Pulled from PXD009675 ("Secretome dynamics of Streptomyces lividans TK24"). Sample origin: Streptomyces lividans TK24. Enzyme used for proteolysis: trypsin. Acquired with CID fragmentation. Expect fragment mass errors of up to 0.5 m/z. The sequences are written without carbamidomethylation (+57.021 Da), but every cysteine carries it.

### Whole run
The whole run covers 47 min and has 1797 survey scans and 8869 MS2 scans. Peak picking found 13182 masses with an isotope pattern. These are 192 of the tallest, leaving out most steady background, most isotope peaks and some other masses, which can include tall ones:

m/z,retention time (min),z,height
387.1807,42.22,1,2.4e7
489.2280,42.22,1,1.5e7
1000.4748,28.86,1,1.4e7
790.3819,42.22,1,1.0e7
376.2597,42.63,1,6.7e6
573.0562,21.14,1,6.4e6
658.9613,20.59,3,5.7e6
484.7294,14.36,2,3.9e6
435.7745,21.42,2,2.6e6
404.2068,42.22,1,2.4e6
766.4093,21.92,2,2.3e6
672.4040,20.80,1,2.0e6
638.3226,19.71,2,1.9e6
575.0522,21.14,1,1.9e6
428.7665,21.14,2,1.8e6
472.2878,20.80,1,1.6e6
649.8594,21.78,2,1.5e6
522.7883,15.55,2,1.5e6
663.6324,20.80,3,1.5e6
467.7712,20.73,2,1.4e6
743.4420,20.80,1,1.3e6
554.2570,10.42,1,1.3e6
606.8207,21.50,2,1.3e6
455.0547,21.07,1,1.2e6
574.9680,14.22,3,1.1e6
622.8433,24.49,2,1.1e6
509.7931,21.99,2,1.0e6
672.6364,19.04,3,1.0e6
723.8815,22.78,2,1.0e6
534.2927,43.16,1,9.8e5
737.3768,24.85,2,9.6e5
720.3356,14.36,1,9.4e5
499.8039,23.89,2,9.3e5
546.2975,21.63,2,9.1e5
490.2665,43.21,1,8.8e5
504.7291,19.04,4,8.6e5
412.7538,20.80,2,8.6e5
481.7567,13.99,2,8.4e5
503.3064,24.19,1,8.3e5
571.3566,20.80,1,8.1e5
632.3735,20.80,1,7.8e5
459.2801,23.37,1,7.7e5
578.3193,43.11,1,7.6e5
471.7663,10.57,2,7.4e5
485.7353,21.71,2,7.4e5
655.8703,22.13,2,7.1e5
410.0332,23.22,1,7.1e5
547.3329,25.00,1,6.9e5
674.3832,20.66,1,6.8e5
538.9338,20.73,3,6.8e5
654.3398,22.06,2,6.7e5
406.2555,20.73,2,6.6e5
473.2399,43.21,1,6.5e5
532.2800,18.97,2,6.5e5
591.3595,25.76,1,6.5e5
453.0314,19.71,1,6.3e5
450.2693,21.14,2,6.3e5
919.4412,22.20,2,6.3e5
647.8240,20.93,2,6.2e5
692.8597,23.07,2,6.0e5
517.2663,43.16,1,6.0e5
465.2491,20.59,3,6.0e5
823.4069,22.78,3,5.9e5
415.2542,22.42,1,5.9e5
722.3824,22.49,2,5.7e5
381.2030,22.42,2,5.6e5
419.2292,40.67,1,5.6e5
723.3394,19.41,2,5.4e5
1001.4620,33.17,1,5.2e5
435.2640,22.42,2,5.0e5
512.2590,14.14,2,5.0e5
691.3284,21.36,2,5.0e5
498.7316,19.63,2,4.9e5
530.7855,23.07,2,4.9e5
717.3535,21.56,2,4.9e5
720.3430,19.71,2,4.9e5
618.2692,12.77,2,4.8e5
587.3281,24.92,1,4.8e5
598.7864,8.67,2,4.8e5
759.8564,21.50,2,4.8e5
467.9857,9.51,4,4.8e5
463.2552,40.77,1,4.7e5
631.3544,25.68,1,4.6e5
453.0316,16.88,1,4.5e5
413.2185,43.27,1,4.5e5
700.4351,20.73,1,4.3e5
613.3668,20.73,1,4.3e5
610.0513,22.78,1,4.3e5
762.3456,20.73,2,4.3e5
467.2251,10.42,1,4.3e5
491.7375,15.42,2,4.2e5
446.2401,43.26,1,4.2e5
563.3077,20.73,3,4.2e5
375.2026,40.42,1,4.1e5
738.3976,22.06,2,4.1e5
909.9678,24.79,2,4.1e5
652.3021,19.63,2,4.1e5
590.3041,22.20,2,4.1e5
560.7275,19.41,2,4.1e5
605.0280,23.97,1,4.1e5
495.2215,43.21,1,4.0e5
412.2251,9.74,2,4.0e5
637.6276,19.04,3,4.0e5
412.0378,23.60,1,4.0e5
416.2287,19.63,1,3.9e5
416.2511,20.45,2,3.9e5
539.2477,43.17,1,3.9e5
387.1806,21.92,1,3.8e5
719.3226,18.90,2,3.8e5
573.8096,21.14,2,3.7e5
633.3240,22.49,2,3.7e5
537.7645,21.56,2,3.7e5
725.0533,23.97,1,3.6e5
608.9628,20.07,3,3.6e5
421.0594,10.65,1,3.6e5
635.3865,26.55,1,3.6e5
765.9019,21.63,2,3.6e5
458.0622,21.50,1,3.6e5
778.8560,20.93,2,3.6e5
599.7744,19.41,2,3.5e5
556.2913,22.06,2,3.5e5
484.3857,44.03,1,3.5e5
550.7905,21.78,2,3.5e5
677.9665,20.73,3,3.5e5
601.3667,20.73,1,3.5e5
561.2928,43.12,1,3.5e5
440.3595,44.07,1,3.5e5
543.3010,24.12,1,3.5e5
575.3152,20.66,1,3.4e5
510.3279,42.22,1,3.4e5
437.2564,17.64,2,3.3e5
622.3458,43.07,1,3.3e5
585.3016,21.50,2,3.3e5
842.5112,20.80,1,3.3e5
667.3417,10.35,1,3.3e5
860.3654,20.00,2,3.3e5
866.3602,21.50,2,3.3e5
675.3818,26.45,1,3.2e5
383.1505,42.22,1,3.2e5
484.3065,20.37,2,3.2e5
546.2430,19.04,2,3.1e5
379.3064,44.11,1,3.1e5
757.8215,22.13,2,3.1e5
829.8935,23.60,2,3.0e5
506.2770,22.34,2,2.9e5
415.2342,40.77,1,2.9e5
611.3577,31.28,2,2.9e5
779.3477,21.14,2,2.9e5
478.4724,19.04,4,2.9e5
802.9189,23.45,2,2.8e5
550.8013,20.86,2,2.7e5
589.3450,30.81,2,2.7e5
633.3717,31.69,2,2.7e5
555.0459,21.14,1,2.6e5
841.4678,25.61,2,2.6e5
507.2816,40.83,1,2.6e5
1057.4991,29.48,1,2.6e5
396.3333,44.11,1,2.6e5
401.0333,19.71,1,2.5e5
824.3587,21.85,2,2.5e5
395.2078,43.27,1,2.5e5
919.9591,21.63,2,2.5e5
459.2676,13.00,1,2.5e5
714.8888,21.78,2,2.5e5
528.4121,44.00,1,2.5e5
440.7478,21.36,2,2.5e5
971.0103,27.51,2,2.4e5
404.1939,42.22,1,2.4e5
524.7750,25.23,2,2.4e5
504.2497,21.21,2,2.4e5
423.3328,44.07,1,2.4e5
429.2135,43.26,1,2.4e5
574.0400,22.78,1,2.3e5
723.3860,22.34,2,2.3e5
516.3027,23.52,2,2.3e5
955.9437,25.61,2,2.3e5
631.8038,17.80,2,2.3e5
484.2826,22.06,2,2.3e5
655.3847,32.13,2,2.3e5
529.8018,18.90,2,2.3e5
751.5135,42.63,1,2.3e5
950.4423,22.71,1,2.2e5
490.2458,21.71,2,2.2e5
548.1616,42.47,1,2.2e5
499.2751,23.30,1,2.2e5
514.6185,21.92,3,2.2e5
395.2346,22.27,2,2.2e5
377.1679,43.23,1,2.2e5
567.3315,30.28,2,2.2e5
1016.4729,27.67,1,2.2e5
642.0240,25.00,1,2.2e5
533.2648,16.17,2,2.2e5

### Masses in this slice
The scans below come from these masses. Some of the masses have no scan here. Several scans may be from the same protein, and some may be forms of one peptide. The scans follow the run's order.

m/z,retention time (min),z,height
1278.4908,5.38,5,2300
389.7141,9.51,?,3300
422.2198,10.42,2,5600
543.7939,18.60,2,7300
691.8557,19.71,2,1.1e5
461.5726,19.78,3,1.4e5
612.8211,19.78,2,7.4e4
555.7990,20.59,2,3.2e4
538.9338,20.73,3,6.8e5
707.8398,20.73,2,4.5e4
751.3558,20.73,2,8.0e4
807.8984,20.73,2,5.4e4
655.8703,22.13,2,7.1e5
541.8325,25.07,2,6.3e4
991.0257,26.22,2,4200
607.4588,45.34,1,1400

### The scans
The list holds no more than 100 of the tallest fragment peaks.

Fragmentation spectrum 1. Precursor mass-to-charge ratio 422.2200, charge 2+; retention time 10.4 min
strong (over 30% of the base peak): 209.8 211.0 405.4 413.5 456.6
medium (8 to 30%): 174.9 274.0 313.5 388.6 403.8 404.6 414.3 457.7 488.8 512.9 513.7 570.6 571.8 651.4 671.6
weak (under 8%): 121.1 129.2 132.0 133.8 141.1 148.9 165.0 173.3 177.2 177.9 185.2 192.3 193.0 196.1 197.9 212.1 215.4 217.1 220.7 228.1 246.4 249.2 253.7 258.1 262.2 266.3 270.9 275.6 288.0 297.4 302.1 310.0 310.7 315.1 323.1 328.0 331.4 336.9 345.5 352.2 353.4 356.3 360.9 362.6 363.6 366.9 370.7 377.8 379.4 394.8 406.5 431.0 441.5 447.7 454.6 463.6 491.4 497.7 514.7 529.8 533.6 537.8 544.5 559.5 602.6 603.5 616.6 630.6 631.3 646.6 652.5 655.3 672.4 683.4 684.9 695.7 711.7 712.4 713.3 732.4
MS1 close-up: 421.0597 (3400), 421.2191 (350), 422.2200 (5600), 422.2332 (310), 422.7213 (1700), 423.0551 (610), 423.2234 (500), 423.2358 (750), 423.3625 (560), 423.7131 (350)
Labelled peaks: 456.6 [y4] | 570.6 [y6] | 671.6 [y7] | 331.4 [b4] | 388.6 [b5] | 313.5 [b4-H2O] | 651.4 [b8-H2O] | 413.5 [p-H2O++] | 652.5 [b8-H2O isotope] | 672.4 [y7 isotope]
Match: GDTGGPALR
Confidence: high

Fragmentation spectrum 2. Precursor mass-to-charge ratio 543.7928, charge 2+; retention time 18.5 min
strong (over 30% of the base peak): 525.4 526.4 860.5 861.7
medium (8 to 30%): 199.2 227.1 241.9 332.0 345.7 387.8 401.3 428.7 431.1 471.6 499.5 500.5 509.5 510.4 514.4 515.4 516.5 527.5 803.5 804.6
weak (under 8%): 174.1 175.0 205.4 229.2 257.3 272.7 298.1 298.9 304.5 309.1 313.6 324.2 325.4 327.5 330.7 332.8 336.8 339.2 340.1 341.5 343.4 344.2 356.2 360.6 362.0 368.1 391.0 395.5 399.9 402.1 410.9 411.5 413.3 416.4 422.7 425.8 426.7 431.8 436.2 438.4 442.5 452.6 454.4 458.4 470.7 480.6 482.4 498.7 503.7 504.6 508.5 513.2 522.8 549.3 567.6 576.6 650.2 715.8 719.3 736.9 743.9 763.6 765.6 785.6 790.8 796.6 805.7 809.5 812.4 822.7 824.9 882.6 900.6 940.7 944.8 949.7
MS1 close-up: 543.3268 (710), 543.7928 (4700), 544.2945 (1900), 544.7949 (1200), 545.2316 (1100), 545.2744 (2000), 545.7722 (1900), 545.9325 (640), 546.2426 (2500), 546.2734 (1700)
Labelled peaks: 803.5 [y7] | 860.5 [y8] | 431.1 [y8++] | 227.1 [b2] | 482.4 [b5] | 199.2 [a2] | 804.6 [y7 isotope] | 861.7 [y8 isotope]
Match: IIGPTTAEER
Confidence: very low

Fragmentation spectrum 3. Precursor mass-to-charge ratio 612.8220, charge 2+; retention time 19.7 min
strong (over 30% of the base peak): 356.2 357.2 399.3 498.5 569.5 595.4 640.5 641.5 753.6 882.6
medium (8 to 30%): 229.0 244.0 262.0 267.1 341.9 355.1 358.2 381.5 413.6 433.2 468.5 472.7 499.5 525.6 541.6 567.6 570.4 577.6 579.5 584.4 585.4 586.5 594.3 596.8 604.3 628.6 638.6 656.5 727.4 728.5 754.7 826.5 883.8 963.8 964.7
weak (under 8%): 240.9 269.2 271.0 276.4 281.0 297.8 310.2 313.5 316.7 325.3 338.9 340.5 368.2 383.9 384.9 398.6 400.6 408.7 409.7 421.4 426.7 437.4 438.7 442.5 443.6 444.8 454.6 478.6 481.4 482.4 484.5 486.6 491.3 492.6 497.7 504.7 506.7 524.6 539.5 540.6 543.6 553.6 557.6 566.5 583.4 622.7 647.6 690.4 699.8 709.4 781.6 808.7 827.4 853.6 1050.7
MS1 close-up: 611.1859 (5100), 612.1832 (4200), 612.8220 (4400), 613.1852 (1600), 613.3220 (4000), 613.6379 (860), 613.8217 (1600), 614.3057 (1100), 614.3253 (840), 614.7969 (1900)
Labelled peaks: 399.3 [y3] | 498.5 [y4] | 569.5 [y5] | 640.5 [y6] | 753.6 [y7] | 882.6 [y8] | 584.4 [y11++] | 585.4 [b6] | 656.5 [b7] | 727.4 [b8] | 826.5 [b9] | 1050.7 [b11] | 481.4 [y4-NH3] | 325.3 [b4-H2O] | 570.4 [y5 isotope] | 641.5 [y6 isotope] | 728.5 [b8 isotope] | 754.7 [y7 isotope] | 827.4 [b9 isotope]
Match: GGEVELAAVHSR
Confidence: very high

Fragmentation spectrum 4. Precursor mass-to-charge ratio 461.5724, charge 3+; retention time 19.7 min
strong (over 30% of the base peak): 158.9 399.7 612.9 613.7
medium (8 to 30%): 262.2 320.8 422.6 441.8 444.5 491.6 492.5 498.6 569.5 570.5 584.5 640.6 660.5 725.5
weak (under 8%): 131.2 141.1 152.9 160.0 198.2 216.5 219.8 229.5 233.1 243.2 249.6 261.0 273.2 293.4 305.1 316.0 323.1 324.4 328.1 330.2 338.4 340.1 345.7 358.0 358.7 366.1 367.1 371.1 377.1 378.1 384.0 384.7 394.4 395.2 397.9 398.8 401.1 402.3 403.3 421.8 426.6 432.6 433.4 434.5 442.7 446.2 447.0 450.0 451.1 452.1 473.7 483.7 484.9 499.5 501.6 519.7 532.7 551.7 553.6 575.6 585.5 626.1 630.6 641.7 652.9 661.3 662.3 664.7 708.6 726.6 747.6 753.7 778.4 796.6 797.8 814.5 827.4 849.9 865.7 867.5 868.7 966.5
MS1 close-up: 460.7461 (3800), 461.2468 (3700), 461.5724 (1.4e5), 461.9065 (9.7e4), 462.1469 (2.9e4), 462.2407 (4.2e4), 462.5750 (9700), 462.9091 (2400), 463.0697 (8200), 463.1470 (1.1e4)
Against scan 3, this peptide measures about 158.07 Da heavier. The two peak together, so the shorter may have broken off the longer in the ion source. Recurring here: scan 3's y3, y4, y5, y6, y7 and y11++. Shifted by that mass: scan 3's b7 to 814.5 (b9 here).
Labelled peaks: 262.2 [y2] | 399.7 [y3] | 498.6 [y4] | 569.5 [y5] | 640.6 [y6] | 320.8 [y6++] | 753.7 [y7] | 441.8 [y8++] | 491.6 [y9++] | 584.5 [y11++] | 612.9 [y12++] | 273.2 [b4] | 402.3 [b5] | 501.6 [b6] | 814.5 [b9] | 725.5 [b8-H2O] | 499.5 [y4 isotope] | 570.5 [y5 isotope] | 641.7 [y6 isotope] | 726.6 [b8-H2O isotope]
Match: GTGGEVELAAVHSR
Confidence: very high

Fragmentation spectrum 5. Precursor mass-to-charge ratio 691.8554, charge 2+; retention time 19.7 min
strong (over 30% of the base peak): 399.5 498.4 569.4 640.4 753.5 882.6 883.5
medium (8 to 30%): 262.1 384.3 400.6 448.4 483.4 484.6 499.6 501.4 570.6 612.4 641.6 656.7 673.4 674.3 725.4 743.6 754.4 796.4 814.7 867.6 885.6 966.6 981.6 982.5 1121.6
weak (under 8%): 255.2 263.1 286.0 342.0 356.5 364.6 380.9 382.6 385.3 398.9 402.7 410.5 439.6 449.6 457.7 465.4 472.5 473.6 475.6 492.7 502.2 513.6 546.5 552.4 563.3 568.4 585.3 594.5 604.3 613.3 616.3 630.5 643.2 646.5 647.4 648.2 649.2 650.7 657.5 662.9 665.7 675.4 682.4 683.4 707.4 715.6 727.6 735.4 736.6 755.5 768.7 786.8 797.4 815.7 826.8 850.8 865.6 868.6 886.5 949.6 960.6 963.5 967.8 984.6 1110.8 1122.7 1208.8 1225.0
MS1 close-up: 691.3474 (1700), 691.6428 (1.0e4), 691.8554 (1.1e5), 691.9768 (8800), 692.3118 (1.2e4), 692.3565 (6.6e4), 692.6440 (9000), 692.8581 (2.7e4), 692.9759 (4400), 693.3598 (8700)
Same neutral mass as scan 4, at another charge and at about the same time. Shared peaks include that scan's b6, y2, y4, y5, y6 and y7.
Labelled peaks: 262.1 [y2] | 498.4 [y4] | 569.4 [y5] | 640.4 [y6] | 753.5 [y7] | 882.6 [y8] | 981.6 [y9] | 501.4 [b6] | 885.6 [b10] | 984.6 [b11] | 1121.6 [b12] | 1208.8 [b13] | 255.2 [b4-H2O] | 384.3 [b5-H2O] | 483.4 [b6-H2O] | 725.4 [b8-H2O] | 796.4 [b9-H2O] | 867.6 [b10-H2O] | 966.6 [b11-H2O] | 385.3 [b5-H2O isotope] | 499.6 [y4 isotope] | 502.2 [b6 isotope] | 570.6 [y5 isotope] | 641.6 [y6 isotope] | 754.4 [y7 isotope] | 797.4 [b9-H2O isotope] | 868.6 [b10-H2O isotope] | 883.5 [y8 isotope] | 886.5 [b10 isotope] | 982.5 [y9 isotope] | 1122.7 [b12 isotope]
Match: GTGGEVELAAVHSR
Confidence: very high

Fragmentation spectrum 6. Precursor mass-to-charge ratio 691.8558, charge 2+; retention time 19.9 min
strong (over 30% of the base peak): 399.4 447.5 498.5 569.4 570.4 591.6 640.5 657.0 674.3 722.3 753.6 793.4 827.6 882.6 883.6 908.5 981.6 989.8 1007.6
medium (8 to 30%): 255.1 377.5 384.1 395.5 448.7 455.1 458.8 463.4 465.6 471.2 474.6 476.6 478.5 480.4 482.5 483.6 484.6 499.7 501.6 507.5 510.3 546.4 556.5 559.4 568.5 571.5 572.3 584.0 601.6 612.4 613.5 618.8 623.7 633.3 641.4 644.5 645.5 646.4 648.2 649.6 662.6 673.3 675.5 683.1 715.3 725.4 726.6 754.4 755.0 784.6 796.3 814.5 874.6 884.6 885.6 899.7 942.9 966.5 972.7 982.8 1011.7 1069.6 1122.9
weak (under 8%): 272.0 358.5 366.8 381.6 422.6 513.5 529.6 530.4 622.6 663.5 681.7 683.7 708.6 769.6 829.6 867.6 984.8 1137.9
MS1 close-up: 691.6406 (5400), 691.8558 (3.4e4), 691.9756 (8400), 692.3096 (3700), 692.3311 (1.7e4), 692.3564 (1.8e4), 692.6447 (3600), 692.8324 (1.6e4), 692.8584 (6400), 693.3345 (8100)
Same precursor as scan 5 and at about the same time. Shared peaks include that scan's y4, y5, y6, y7, y8 and y9.
Labelled peaks: 399.4 [y3] | 498.5 [y4] | 569.4 [y5] | 640.5 [y6] | 753.6 [y7] | 377.5 [y7++] | 882.6 [y8] | 981.6 [y9] | 814.5 [b9] | 480.4 [y4-H2O] | 725.4 [b8-H2O] | 867.6 [b10-H2O] | 966.5 [b11-H2O] | 683.1 [p-H2O++] | 499.7 [y4 isotope] | 641.4 [y6 isotope] | 883.6 [y8 isotope] | 982.8 [y9 isotope]
Match: GTGGEVELAAVHSR
Confidence: very high

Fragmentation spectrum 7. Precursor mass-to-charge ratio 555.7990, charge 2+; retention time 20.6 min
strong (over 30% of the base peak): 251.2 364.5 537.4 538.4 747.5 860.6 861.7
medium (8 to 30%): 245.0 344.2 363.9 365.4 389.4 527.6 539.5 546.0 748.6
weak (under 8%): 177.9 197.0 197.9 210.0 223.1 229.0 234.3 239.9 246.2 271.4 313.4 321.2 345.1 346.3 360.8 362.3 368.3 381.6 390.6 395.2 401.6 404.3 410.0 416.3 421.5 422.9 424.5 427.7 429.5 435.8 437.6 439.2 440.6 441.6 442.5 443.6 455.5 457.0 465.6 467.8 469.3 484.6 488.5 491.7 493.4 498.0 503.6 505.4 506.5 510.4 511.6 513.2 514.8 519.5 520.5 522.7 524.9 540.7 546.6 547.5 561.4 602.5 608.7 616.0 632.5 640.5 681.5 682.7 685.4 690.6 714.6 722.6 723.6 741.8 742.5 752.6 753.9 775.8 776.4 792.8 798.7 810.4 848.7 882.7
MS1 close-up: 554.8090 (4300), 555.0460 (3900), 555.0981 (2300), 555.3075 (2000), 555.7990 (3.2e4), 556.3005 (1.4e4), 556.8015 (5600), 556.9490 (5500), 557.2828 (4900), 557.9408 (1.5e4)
Labelled peaks: 389.4 [y3] | 561.4 [y5] | 747.5 [y7] | 860.6 [y8] | 251.2 [b2] | 364.5 [b3] | 421.5 [b4] | 722.6 [b7] | 390.6 [y3 isotope] | 748.6 [y7 isotope] | 861.7 [y8 isotope]
Match: LHIGEGDTLR
Confidence: high

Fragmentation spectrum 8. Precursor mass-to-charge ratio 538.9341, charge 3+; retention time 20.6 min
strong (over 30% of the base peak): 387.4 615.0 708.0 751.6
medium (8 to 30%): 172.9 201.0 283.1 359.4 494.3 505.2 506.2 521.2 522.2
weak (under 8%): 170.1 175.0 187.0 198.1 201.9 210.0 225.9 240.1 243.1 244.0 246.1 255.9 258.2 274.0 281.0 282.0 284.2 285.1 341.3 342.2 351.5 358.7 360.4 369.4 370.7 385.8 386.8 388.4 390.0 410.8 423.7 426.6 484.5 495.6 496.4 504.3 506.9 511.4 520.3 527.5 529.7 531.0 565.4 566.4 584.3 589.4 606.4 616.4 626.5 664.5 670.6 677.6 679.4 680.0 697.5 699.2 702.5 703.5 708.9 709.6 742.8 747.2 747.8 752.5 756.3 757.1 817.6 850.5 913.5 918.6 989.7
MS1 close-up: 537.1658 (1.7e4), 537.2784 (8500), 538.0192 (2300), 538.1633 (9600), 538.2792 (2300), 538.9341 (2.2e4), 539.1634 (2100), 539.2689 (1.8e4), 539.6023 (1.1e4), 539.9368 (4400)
Labelled peaks: 494.3 [y4] | 565.4 [y5] | 283.1 [y5++] | 702.5 [y6] | 918.6 [y8] | 531.0 [y10++] | 566.4 [y11++] | 615.0 [y12++] | 708.0 [y14++] | 751.6 [y15++] | 201.0 [b2] | 387.4 [b4] | 626.5 [b7] | 388.4 [b4 isotope] | 703.5 [y6 isotope]
Match: ISGEPAAATDHAFTAR
Confidence: very high

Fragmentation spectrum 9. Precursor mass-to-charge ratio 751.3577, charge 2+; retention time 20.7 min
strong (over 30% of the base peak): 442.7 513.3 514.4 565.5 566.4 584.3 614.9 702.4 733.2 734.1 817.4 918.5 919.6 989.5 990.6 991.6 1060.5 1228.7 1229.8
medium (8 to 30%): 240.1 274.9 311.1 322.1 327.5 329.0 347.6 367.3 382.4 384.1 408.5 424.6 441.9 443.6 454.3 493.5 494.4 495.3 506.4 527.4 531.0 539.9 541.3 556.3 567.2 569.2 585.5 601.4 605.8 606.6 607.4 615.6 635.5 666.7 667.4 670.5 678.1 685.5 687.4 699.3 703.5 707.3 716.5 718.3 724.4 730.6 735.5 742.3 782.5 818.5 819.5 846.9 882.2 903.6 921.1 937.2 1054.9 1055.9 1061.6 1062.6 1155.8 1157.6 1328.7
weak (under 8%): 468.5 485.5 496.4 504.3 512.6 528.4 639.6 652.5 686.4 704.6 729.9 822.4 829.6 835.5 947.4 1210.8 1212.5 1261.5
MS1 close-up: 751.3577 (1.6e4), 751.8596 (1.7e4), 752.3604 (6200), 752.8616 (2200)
Against scan 8, the neutral mass is about 113.08 Da lighter. The two peak together, so the shorter may have broken off the longer in the ion source. The peaks in common include that scan's y4, y5, y6, y8, y10++ and y12++. Shifted by that mass: that scan's b7 to 513.3 (b6 here).
Labelled peaks: 494.4 [y4] | 565.5 [y5] | 702.4 [y6] | 817.4 [y7] | 918.5 [y8] | 989.5 [y9] | 1060.5 [y10] | 531.0 [y10++] | 1228.7 [y12] | 614.9 [y12++] | 513.3 [b6] | 584.3 [b7] | 685.5 [b8] | 1210.8 [y12-H2O] | 667.4 [b8-H2O] | 782.5 [b9-H2O] | 556.3 [a7] | 495.3 [b6-H2O or y9++] | 742.3 [p-H2O++] | 703.5 [y6 isotope] | 818.5 [y7 isotope] | 919.6 [y8 isotope] | 990.6 [y9 isotope] | 1061.6 [y10 isotope]
Match: SGEPAAATDHAFTAR
Confidence: very high

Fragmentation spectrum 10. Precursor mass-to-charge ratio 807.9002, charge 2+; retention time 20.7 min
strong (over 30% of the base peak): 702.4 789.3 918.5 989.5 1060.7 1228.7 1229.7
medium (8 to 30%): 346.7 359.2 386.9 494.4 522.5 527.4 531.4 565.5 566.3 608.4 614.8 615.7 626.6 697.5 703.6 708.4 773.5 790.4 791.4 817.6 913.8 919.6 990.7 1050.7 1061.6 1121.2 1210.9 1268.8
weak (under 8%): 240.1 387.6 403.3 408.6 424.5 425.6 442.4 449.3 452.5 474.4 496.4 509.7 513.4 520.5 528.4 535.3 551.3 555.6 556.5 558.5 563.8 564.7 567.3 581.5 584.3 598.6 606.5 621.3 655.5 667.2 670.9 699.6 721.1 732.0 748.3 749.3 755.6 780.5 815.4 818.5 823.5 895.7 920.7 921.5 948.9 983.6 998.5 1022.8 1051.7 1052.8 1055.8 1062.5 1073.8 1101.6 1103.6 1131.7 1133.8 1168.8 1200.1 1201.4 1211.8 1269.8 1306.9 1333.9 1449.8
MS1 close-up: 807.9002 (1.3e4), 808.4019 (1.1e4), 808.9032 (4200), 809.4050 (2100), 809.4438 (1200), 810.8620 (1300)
Same neutral mass as scan 8, in a different charge state and at about the same time. Recurring here: scan 8's b7, y4, y5, y6, y8 and y12++.
Labelled peaks: 494.4 [y4] | 565.5 [y5] | 702.4 [y6] | 817.6 [y7] | 918.5 [y8] | 989.5 [y9] | 1060.7 [y10] | 1131.7 [y11] | 1228.7 [y12] | 614.8 [y12++] | 555.6 [b6] | 626.6 [b7] | 697.5 [b8] | 913.8 [b10] | 1050.7 [b11] | 1268.8 [b13] | 608.4 [b7-H2O] | 780.5 [b9-H2O] | 1103.6 [b12-H2O] | 359.2 [a4] | 527.4 [a6] | 598.6 [a7] | 703.6 [y6 isotope] | 818.5 [y7 isotope] | 919.6 [y8 isotope] | 990.7 [y9 isotope] | 1061.6 [y10 isotope] | 1229.7 [y12 isotope] | 1269.8 [b13 isotope]
Match: ISGEPAAATDHAFTAR
Confidence: very high

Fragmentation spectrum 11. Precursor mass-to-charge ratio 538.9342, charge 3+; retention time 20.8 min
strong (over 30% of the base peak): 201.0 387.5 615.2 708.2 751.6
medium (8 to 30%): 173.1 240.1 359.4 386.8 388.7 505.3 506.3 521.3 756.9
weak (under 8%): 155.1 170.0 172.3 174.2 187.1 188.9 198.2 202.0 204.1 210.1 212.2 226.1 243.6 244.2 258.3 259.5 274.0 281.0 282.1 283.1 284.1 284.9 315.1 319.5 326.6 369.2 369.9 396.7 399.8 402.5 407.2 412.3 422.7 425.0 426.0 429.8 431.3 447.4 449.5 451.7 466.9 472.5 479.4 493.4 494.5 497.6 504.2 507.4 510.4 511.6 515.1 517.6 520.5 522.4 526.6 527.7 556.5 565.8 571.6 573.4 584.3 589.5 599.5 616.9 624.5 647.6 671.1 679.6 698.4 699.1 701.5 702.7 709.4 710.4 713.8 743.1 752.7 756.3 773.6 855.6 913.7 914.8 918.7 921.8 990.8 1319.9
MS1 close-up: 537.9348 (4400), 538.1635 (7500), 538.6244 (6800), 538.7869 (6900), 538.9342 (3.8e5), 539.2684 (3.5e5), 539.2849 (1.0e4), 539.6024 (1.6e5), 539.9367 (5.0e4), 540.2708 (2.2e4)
The same precursor as scan 8 and at about the same time. The peaks in common include that scan's b2, b4, y4, y6, y8, y12++, y14++ and y15++.
Labelled peaks: 494.5 [y4] | 702.7 [y6] | 918.7 [y8] | 615.2 [y12++] | 708.2 [y14++] | 751.6 [y15++] | 201.0 [b2] | 258.3 [b3] | 387.5 [b4] | 173.1 [a2] | 359.4 [a4]
Match: ISGEPAAATDHAFTAR
Confidence: very high

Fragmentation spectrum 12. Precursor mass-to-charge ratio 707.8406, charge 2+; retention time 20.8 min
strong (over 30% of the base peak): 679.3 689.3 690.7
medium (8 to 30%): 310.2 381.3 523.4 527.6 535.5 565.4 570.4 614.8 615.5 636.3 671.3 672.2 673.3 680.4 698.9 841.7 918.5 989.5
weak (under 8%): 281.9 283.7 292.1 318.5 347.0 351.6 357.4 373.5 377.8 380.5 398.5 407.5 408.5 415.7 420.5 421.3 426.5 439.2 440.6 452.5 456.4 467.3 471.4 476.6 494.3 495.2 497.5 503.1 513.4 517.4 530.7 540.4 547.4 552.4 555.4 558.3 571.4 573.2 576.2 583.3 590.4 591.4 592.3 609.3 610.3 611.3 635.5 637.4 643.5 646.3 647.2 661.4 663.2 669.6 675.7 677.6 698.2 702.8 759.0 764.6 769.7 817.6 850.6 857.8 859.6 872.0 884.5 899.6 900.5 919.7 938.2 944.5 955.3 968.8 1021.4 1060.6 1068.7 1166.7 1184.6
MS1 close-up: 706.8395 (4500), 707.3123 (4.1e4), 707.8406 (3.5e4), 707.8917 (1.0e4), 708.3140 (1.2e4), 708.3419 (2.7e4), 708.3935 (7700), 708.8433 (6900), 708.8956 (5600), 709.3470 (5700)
Relative to scan 9, the neutral mass is about 87.03 Da lighter. The two peak together, so the shorter may have broken off the longer in the ion source. The peaks in common include scan 9's y4, y5, y8, y9, y10 and y12++.
Labelled peaks: 494.3 [y4] | 565.4 [y5] | 918.5 [y8] | 989.5 [y9] | 1060.6 [y10] | 614.8 [y12++] | 679.3 [y13++] | 547.4 [y5-H2O] | 698.9 [p-H2O++] | 919.7 [y8 isotope]
Match: GEPAAATDHAFTAR
Confidence: very high

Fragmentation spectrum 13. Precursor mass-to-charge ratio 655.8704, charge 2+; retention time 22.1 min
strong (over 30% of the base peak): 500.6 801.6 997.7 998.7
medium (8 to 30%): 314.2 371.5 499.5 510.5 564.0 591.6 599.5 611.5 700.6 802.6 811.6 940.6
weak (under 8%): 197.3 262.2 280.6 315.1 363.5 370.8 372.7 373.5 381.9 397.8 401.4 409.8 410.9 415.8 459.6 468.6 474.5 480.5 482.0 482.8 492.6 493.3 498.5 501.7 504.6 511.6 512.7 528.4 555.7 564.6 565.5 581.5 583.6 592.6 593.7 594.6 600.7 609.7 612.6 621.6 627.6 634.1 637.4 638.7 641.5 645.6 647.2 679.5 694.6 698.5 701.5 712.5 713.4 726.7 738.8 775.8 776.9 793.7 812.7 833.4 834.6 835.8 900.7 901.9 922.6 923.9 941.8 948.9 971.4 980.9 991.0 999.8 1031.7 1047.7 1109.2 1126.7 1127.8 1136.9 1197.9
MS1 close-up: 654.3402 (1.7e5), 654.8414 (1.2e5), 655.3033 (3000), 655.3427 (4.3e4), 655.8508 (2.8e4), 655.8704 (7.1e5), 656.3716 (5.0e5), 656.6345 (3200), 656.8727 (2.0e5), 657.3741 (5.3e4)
Labelled peaks: 371.5 [y3] | 500.6 [y4] | 599.5 [y5] | 700.6 [y6] | 801.6 [y7] | 900.7 [y8] | 997.7 [y9] | 499.5 [y9++] | 1126.7 [y10] | 564.0 [y10++] | 314.2 [b3] | 510.5 [b5] | 611.5 [b6] | 712.5 [b7] | 811.6 [b8] | 940.6 [b9] | 493.3 [b5-NH3] | 694.6 [b7-H2O] | 793.7 [b8-H2O] | 501.7 [y4 isotope] | 511.6 [b5 isotope] | 600.7 [y5 isotope] | 612.6 [b6 isotope] | 701.5 [y6 isotope] | 713.4 [b7 isotope] | 802.6 [y7 isotope] | 812.7 [b8 isotope] | 941.8 [b9 isotope] | 998.7 [y9 isotope] | 1127.8 [y10 isotope]
Match: LAEPVTTVEPVR
Confidence: very high

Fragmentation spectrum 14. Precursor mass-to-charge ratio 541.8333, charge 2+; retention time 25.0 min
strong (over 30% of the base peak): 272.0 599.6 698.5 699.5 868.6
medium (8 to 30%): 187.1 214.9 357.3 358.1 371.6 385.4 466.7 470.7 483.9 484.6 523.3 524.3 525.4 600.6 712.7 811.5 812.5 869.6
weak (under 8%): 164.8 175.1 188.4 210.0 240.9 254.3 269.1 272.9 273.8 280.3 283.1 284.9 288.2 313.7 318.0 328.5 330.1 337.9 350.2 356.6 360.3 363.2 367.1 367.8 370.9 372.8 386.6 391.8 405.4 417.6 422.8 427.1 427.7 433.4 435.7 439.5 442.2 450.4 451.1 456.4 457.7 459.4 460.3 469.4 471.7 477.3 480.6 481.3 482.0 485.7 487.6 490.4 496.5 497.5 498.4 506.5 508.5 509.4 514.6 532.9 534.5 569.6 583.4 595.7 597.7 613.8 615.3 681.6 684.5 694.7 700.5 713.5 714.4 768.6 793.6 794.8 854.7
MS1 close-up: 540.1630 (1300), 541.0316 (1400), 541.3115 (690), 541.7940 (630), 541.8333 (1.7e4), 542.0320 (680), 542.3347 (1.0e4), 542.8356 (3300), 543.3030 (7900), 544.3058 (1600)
Labelled peaks: 175.1 [y1] | 599.6 [y5] | 698.5 [y6] | 868.6 [y8] | 385.4 [b4] | 484.6 [b5] | 712.7 [b7] | 187.1 [a2] | 357.3 [a4] | 272.0 [y2 or b3] | 811.5 [y7 or b8] | 485.7 [b5 isotope] | 600.6 [y5 isotope] | 699.5 [y6 isotope] | 713.5 [b7 isotope] | 869.6 [y8 isotope]
Match: TLGIVEVVPR
Confidence: very high

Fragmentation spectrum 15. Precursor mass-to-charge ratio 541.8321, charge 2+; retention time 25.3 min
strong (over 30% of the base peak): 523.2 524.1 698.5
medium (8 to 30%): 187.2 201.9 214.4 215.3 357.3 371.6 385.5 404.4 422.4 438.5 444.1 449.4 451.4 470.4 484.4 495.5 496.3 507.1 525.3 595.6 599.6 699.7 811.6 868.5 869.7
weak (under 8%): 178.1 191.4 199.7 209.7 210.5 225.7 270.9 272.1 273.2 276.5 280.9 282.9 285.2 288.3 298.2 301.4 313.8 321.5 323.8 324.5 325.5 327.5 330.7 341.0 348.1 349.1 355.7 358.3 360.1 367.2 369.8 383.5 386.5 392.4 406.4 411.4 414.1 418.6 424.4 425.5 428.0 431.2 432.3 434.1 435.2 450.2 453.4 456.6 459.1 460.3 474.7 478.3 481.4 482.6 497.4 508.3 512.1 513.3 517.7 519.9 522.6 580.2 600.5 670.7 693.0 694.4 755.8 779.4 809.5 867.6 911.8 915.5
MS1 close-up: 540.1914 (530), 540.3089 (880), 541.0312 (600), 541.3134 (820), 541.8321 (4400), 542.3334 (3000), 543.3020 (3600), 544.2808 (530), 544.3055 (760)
Same precursor as scan 14 and at about the same time. Recurring here: scan 14's b4, b5, y5, y6 and y8.
Labelled peaks: 470.4 [y4] | 599.6 [y5] | 698.5 [y6] | 868.5 [y8] | 385.5 [b4] | 484.4 [b5] | 694.4 [b7-H2O] | 187.2 [a2] | 357.3 [a4] | 811.6 [y7 or b8] | 600.5 [y5 isotope] | 869.7 [y8 isotope]
Match: TLGIVEVVPR
Confidence: very high

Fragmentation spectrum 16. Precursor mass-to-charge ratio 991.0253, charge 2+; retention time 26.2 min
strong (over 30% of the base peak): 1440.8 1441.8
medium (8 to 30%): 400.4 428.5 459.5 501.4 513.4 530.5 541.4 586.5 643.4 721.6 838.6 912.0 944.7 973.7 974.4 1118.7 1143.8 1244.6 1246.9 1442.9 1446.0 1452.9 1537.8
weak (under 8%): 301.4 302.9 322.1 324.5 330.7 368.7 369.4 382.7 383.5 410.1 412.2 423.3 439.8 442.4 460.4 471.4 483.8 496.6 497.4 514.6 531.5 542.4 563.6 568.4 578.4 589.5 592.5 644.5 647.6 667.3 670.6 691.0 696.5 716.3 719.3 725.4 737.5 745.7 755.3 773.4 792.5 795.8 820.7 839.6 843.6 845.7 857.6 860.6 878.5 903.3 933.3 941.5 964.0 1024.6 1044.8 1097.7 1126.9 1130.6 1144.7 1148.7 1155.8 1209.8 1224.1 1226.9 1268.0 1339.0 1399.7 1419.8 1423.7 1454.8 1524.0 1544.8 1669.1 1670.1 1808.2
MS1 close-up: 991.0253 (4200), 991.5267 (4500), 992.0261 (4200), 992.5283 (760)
Labelled peaks: 459.5 [y4] | 530.5 [y5] | 643.4 [y6] | 843.6 [y8] | 1143.8 [y11] | 1244.6 [y12] | 1440.8 [y14] | 1669.1 [y16] | 428.5 [b5] | 541.4 [b6] | 737.5 [b8] | 838.6 [b9] | 1209.8 [b13] | 442.4 [y4-NH3] | 941.5 [y9-NH3] | 1226.9 [y12-H2O] | 820.7 [b9-H2O] | 400.4 [a5] | 513.4 [a6 or y5-NH3] | 460.4 [y4 isotope] | 531.5 [y5 isotope] | 542.4 [b6 isotope] | 644.5 [y6 isotope] | 839.6 [b9 isotope] | 1144.7 [y11 isotope] | 1441.8 [y14 isotope] | 1670.1 [y16 isotope]
Match: AGIADIPVTGQDAELAGVQR
Confidence: very high

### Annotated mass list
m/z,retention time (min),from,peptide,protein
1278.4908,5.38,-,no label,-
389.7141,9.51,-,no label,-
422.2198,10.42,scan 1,GDTGGPALR,Esterase (A0ABM5QXM2)
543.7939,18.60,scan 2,IIGPTTAEER (only a guess),"csd, if the peptide is right"
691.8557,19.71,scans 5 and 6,GTGGEVELAAVHSR,Esterase (A0ABM5QXM2)
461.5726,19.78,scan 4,GTGGEVELAAVHSR,Esterase (A0ABM5QXM2)
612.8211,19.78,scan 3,GGEVELAAVHSR,Esterase (A0ABM5QXM2)
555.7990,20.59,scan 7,LHIGEGDTLR,Esterase (A0ABM5QXM2)
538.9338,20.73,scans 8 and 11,ISGEPAAATDHAFTAR,Esterase (A0ABM5QXM2)
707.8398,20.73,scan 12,GEPAAATDHAFTAR,Esterase (A0ABM5QXM2)
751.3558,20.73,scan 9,SGEPAAATDHAFTAR,Esterase (A0ABM5QXM2)
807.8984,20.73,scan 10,ISGEPAAATDHAFTAR,Esterase (A0ABM5QXM2)
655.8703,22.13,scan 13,LAEPVTTVEPVR,Esterase (A0ABM5QXM2)
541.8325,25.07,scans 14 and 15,TLGIVEVVPR,Esterase (A0ABM5QXM2)
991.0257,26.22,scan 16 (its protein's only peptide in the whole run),AGIADIPVTGQDAELAGVQR,Solute-binding protein (A0ABM5QZ51) (rests on one peptide)
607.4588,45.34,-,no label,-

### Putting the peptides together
- Scans 1, 3, 4, 5, 6, 7, 8, 9, 10, 11, 12, 13, 14 and 15: 9 peptides of Esterase (SLIV_07595, A0ABM5QXM2). These scans cover residues 61-86, 130-139, 149-160 and 217-239 of its 533 residues.